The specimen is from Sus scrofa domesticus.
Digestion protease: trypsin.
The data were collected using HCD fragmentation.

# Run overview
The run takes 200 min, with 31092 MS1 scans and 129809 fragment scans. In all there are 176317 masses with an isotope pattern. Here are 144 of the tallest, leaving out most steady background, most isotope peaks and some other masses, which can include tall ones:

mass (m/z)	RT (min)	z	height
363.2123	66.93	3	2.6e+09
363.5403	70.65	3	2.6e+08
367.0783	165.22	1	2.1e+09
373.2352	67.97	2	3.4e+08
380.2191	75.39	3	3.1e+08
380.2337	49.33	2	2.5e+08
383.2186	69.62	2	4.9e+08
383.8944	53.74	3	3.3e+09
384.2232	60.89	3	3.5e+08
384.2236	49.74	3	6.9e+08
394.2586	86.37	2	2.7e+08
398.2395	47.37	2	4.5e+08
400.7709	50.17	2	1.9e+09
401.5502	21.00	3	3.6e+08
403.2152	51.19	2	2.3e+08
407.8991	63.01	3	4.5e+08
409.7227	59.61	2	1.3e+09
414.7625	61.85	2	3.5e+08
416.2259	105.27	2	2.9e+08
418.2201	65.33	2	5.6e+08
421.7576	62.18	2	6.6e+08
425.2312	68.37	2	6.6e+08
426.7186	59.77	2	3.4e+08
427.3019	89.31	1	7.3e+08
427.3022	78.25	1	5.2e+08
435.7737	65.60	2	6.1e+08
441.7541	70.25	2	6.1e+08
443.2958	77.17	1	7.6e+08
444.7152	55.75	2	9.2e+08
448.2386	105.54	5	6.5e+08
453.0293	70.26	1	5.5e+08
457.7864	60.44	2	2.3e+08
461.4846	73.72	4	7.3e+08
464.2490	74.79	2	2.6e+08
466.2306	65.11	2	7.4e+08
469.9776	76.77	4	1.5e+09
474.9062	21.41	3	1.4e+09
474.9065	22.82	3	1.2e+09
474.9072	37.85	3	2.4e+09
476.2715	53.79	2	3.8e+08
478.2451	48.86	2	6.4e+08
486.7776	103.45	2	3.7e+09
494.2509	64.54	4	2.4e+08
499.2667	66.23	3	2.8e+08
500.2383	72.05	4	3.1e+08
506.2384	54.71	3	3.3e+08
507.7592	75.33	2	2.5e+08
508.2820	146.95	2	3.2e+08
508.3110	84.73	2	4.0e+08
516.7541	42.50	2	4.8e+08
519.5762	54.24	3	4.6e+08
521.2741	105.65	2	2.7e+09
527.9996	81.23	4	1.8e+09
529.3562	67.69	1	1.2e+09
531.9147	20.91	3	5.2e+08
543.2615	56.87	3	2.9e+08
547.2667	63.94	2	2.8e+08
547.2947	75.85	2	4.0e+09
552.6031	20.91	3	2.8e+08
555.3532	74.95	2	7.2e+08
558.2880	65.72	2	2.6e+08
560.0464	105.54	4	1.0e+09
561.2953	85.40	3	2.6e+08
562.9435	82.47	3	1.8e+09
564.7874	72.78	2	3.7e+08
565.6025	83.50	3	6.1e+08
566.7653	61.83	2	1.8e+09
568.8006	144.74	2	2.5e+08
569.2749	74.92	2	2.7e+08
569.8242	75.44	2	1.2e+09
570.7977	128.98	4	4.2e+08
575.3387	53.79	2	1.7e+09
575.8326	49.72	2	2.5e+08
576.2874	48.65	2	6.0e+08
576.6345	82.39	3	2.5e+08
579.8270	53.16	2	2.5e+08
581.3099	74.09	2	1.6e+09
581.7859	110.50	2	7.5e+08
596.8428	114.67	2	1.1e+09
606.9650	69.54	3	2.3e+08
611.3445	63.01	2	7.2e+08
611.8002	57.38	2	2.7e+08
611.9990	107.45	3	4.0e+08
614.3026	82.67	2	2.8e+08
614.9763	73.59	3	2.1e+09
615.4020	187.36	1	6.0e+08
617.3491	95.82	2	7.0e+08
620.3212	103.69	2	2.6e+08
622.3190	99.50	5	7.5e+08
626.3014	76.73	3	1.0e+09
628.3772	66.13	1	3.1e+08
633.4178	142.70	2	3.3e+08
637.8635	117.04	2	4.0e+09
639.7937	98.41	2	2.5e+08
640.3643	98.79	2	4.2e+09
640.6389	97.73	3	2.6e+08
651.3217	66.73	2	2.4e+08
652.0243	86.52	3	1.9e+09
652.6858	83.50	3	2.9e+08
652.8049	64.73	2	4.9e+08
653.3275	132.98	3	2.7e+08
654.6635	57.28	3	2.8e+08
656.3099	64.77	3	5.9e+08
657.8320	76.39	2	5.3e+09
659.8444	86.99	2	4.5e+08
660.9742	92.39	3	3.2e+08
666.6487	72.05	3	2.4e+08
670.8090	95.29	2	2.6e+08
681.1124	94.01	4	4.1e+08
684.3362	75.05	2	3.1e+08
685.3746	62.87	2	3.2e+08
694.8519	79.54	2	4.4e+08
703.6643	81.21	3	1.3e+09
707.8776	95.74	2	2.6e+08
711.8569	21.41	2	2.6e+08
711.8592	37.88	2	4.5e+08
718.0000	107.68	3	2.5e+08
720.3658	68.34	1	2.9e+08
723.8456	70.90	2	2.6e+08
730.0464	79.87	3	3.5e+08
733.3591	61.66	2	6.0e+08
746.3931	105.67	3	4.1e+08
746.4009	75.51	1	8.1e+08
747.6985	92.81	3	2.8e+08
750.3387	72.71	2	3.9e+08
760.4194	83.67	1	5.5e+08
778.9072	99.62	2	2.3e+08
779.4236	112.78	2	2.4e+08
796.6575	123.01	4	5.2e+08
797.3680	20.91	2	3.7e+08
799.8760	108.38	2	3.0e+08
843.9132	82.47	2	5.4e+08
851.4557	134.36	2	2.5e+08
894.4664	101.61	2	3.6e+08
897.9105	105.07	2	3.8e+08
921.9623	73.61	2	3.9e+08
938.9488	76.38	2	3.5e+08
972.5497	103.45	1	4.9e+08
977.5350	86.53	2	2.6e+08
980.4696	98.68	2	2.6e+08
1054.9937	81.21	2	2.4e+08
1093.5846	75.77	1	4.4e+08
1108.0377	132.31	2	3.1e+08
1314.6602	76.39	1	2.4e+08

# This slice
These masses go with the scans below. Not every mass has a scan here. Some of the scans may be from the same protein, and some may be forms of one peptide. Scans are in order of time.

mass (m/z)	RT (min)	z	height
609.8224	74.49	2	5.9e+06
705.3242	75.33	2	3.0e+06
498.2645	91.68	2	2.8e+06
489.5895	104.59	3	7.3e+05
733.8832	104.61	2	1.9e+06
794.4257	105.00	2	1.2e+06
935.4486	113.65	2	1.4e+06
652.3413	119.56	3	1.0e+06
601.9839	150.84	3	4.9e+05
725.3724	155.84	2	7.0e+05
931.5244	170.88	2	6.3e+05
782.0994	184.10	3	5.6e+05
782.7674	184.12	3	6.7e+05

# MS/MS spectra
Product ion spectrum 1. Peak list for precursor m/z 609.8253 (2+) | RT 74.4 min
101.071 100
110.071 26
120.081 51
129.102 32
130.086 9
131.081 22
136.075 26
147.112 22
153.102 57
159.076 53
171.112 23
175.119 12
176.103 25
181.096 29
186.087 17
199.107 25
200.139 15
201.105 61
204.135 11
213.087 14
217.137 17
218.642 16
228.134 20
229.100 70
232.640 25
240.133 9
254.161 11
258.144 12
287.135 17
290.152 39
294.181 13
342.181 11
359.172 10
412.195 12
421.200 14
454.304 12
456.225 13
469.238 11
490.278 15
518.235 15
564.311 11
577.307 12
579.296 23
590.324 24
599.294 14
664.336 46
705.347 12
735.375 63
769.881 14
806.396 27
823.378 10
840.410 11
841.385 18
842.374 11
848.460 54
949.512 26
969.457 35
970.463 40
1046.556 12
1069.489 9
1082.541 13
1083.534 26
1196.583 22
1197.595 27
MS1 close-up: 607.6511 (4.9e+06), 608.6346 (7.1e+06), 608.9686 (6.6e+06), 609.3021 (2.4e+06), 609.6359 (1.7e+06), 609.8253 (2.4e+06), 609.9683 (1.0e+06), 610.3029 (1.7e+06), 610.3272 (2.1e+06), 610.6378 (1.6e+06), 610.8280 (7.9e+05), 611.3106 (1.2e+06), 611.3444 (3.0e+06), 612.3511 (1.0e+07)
Proposed peptide: ATPTLASSPAFR
Confidence in the match: high, 99%
Alternative assignments: none
From: Alpha-N-acetylglucosaminidase (A0A8D1JAZ7)
Fragment matches:
  120.081 imm(F)
  175.119 y1
  490.278 y4
  577.307 y5
  664.336 y6
  735.375 y7
  848.460 y8
  949.512 y9
  1046.556 y10

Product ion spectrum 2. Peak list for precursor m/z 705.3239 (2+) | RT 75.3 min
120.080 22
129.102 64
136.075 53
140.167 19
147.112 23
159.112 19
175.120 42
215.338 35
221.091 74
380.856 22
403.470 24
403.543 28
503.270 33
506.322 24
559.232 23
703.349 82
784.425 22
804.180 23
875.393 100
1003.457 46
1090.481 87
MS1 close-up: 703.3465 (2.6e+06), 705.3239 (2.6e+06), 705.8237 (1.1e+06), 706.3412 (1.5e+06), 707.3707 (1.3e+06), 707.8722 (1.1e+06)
Proposed peptide: YGVSQGDAEAAWR
Confidence in the match: high, 99%
Alternative assignments: none
From: Alpha-N-acetylglucosaminidase (A0A8D1JAZ7)
Fragment matches:
  136.075 imm(Y)
  175.120 y1
  221.091 b2
  503.270 y4
  703.349 y6
  875.393 y8
  1003.457 y9
  1090.481 y10

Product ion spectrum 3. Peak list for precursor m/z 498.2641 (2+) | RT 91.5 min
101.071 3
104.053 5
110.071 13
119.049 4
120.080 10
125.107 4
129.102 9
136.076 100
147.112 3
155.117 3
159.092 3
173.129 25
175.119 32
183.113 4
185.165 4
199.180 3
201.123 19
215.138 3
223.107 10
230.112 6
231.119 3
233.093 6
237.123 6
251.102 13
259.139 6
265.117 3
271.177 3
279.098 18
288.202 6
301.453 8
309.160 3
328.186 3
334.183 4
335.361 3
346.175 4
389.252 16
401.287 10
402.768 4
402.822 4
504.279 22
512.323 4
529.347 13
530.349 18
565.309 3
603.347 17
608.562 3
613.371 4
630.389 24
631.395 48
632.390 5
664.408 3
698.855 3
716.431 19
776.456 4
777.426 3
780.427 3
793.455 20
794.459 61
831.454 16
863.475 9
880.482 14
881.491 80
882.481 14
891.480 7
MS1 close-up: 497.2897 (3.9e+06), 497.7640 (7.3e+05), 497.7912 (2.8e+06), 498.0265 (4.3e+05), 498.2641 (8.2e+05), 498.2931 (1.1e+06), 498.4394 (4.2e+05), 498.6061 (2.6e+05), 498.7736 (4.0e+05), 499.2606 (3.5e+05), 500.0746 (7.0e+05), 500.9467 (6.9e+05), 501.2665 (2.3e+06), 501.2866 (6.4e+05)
Proposed peptide: YDLVDITR via the M+1 peak
Confidence in the match: high, 99%
Alternative assignments: none
From: Alpha-N-acetylglucosaminidase (A0A8D1JAZ7)
Fragment matches:
  136.076 imm(Y)
  175.119 y1
  251.102 a2
  259.139 y2-NH3
  279.098 b2
  328.186 DLV internal
  389.252 y3
  504.279 y4
  603.347 y5
  716.431 y6
  831.454 y7

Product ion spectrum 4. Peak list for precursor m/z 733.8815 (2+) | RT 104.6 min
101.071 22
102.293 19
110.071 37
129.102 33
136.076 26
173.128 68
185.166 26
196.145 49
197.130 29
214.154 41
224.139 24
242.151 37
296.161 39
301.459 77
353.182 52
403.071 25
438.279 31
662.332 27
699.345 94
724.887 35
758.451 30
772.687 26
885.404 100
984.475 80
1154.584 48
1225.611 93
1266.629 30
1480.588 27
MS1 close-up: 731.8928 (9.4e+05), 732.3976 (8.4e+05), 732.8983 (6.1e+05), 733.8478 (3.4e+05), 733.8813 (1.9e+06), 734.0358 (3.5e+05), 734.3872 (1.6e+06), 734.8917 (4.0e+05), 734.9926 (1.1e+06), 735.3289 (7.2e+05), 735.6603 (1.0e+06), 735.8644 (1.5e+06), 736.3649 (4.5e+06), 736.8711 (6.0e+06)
Proposed peptide: QLAGLVADYYTPR
Confidence in the match: fairly high, 90%
Alternative assignments: none
From: Alpha-N-acetylglucosaminidase (A0A8D1JAZ7)
Fragment matches:
  101.071 a1
  136.076 imm(Y)
  214.154 a2
  224.139 b2-H2O
  242.151 b2
  296.161 b3-NH3
  353.182 b4-NH3
  699.345 y5
  724.887 precursor-H2O²⁺
  885.404 y7
  984.475 y8
  1154.584 y10
  1225.611 y11

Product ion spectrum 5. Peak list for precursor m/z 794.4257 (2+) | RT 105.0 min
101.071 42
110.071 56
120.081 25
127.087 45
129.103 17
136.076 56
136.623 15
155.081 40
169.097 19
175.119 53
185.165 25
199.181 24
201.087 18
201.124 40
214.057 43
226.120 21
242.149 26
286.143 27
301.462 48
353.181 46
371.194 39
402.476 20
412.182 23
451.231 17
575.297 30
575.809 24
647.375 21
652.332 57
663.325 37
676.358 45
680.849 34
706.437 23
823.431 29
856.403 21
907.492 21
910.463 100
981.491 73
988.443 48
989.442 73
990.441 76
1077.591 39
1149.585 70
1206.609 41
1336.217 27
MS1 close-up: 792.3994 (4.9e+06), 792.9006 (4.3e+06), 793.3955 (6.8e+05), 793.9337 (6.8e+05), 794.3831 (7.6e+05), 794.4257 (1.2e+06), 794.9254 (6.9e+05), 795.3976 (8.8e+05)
Proposed peptide: LLGPGPAASFSVSVER via the M+1 peak
Confidence in the match: fairly high, 90%
Alternative assignments: none
From: Alpha-N-acetylglucosaminidase (A0A8D1JAZ7)
Fragment matches:
  120.081 imm(F)
  175.119 y1
  199.181 a2
  226.120 GPA internal
  575.297 y11²⁺
  652.332 y13²⁺
  676.358 y6
  680.849 y14²⁺
  823.431 y7
  910.463 y8
  981.491 y9
  1149.585 y11
  1206.609 y12

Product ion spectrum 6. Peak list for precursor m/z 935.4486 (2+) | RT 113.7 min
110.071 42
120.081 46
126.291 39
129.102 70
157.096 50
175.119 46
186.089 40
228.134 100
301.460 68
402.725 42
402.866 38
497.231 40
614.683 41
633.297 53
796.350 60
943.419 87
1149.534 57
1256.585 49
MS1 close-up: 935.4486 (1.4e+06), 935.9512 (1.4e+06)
Proposed peptide: GVAVSEAEALFYEQNSR
Confidence in the match: fairly high, 90%
Alternative assignments: none
From: Alpha-N-acetylglucosaminidase (A0A8D1JAZ7)
Fragment matches:
  120.081 imm(F)
  129.102 a2
  157.096 b2
  175.119 y1
  228.134 b3
  633.297 y5
  796.350 y6
  943.419 y7
  1256.585 y10

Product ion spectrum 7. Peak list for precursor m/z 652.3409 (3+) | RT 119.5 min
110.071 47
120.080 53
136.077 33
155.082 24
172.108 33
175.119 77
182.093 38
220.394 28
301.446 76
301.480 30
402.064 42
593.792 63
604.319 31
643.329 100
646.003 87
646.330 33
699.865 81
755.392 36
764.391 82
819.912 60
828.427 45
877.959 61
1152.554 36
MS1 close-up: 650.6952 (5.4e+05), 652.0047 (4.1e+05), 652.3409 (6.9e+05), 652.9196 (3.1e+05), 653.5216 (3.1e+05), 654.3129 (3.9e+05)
Proposed peptide: QAVQELVSLYYEEARR via the M+1 peak
Confidence in the match: fairly high, 90%
Alternative assignments: none
From: Alpha-N-acetylglucosaminidase (A0A8D1JAZ7)
Fragment matches:
  136.077 imm(Y)
  172.108 a2
  175.119 y1
  182.093 b2-H2O
  593.792 y9²⁺
  643.329 y10²⁺
  646.003 precursor-H2O³⁺
  646.330 precursor-NH3³⁺
  699.865 y11²⁺
  755.392 y12-H2O²⁺
  764.391 y12²⁺
  819.912 y13-NH3²⁺
  828.427 y13²⁺
  877.959 y14²⁺

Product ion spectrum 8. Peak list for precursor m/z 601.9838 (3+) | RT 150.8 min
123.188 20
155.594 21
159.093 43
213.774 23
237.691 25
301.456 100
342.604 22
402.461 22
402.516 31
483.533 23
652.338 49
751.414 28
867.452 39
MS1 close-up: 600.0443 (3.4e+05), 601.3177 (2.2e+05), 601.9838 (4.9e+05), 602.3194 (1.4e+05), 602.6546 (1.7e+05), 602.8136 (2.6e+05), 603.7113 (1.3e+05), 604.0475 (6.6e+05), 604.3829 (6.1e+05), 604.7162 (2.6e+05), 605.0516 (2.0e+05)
Proposed peptide: KDPVADLGAWVTSFAAR
Confidence in the match: low, 60%
Alternative assignments: none
From: Alpha-N-acetylglucosaminidase (A0A8D1JAZ7), if the peptide is right
Fragment matches:
  159.093 imm(W)
  652.338 y6
  751.414 y7
  867.452 b9

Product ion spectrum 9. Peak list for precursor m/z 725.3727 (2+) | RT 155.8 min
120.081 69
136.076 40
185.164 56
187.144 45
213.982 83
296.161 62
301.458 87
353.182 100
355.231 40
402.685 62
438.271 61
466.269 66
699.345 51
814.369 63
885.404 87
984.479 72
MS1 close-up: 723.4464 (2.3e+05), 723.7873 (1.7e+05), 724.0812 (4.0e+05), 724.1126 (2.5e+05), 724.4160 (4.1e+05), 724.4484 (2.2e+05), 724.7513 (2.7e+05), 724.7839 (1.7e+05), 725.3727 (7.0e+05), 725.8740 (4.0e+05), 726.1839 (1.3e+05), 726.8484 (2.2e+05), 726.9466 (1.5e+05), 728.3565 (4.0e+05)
Compared with scan 4, the neutral mass is about 17.02 Da lighter. Recurring here: that scan's y5, y7 and y8.
Proposed peptide: [Gln->pyro-Glu]-QLAGLVADYYTPR
Confidence in the match: high, 99%
Alternative assignments: none
From: Alpha-N-acetylglucosaminidase (A0A8D1JAZ7)
Fragment matches:
  136.076 imm(Y)
  296.161 b3
  353.182 b4
  438.271 a5
  466.269 b5
  699.345 y5
  814.369 y6
  885.404 y7
  984.479 y8

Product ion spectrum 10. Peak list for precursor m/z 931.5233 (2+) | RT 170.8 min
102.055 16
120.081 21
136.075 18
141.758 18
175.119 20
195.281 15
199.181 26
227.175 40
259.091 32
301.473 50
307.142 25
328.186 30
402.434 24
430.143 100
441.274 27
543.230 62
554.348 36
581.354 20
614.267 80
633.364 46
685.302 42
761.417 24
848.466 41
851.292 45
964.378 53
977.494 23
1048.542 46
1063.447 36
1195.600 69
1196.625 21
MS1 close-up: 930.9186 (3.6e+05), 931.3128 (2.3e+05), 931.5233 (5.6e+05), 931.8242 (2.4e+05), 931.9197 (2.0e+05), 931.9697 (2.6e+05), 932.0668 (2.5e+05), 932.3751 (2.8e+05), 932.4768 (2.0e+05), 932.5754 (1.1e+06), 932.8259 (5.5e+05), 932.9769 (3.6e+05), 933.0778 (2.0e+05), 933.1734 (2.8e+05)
Proposed peptide: LLVLDLFAESQPVYVR
Confidence in the match: high, 98%
Alternative assignments: none
From: Alpha-N-acetylglucosaminidase (A0A8D1JAZ7)
Fragment matches:
  102.055 imm(E)
  120.081 imm(F)
  136.075 imm(Y)
  175.119 y1
  199.181 a2
  227.175 b2
  328.186 VLD internal
  554.348 b5
  633.364 y5
  761.417 y6
  848.466 y7
  977.494 y8
  1048.542 y9
  1195.600 y10

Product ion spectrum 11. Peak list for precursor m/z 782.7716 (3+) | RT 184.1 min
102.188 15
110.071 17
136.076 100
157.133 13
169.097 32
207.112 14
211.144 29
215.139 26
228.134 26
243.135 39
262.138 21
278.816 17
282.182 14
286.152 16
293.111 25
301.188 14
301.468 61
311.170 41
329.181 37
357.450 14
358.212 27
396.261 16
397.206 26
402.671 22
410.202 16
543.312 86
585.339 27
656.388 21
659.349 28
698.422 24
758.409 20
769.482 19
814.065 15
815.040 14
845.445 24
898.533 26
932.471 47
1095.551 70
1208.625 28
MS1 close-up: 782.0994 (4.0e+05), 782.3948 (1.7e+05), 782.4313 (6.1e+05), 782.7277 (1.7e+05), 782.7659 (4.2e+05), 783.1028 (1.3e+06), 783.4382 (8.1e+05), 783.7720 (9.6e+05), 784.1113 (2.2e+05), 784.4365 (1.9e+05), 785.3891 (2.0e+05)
Proposed peptide: ELVSLMQAGGILAYELLPALDK via the M+2 peak
Confidence in the match: fairly high, 85%
Alternative assignments: none
From: Alpha-N-acetylglucosaminidase (A0A8D1JAZ7)
Fragment matches:
  136.076 imm(Y)
  215.139 a2
  228.134 GGI internal
  243.135 b2
  262.138 y2
  282.182 LPA internal
  397.206 PALD internal
  543.312 y5
  656.388 y6
  769.482 y7
  898.533 y8

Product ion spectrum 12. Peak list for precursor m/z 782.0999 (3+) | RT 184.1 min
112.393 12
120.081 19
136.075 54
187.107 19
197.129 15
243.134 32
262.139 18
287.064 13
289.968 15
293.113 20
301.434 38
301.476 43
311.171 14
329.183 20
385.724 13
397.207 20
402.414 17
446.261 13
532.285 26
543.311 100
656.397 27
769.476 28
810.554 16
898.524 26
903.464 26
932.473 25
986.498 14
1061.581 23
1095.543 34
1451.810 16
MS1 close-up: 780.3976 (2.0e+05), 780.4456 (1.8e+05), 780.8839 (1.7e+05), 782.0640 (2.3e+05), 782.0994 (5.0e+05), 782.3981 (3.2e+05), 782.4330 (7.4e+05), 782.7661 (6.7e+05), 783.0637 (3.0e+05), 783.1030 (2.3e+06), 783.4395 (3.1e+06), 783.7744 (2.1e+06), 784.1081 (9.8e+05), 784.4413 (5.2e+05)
Proposed peptide: ELVSLMQAGGILAYELLPALDK
Confidence in the match: fairly high, 90%
Alternative assignments: none
From: Alpha-N-acetylglucosaminidase (A0A8D1JAZ7)
Fragment matches:
  136.075 imm(Y)
  187.107 VS internal
  243.134 b2
  262.139 y2
  293.113 YE internal
  397.207 PALD internal
  446.261 y4
  543.311 y5
  656.397 y6
  769.476 y7
  898.524 y8
  986.498 b10
  1061.581 y9

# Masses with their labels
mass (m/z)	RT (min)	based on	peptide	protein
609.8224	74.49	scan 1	ATPTLASSPAFR	Alpha-N-acetylglucosaminidase (A0A8D1JAZ7)
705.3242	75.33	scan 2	YGVSQGDAEAAWR	Alpha-N-acetylglucosaminidase (A0A8D1JAZ7)
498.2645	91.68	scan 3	YDLVDITR via the M+1 peak	Alpha-N-acetylglucosaminidase (A0A8D1JAZ7)
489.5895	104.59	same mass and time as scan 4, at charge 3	QLAGLVADYYTPR	Alpha-N-acetylglucosaminidase (A0A8D1JAZ7)
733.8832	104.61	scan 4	QLAGLVADYYTPR	Alpha-N-acetylglucosaminidase (A0A8D1JAZ7)
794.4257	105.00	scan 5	LLGPGPAASFSVSVER via the M+1 peak	Alpha-N-acetylglucosaminidase (A0A8D1JAZ7)
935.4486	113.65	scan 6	GVAVSEAEALFYEQNSR	Alpha-N-acetylglucosaminidase (A0A8D1JAZ7)
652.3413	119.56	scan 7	QAVQELVSLYYEEARR via the M+1 peak	Alpha-N-acetylglucosaminidase (A0A8D1JAZ7)
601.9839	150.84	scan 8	KDPVADLGAWVTSFAAR (uncertain)	Alpha-N-acetylglucosaminidase (A0A8D1JAZ7), if the peptide is right
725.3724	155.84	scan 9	[Gln->pyro-Glu]-QLAGLVADYYTPR	Alpha-N-acetylglucosaminidase (A0A8D1JAZ7)
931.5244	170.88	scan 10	LLVLDLFAESQPVYVR	Alpha-N-acetylglucosaminidase (A0A8D1JAZ7)
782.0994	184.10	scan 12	ELVSLMQAGGILAYELLPALDK	Alpha-N-acetylglucosaminidase (A0A8D1JAZ7)
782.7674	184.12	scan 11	ELVSLMQAGGILAYELLPALDK via the M+2 peak	Alpha-N-acetylglucosaminidase (A0A8D1JAZ7)

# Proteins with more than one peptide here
- Scans 1, 2, 3, 4, 5, 6, 7, 9, 10, 11 and 12: 9 peptides of Alpha-N-acetylglucosaminidase (A0A8D1JAZ7). These scans cover residues 39-54, 379-394, 484-496, 547-582, 588-609, 628-644 and 663-675 of its 744 residues. Scan 8 may belong here too.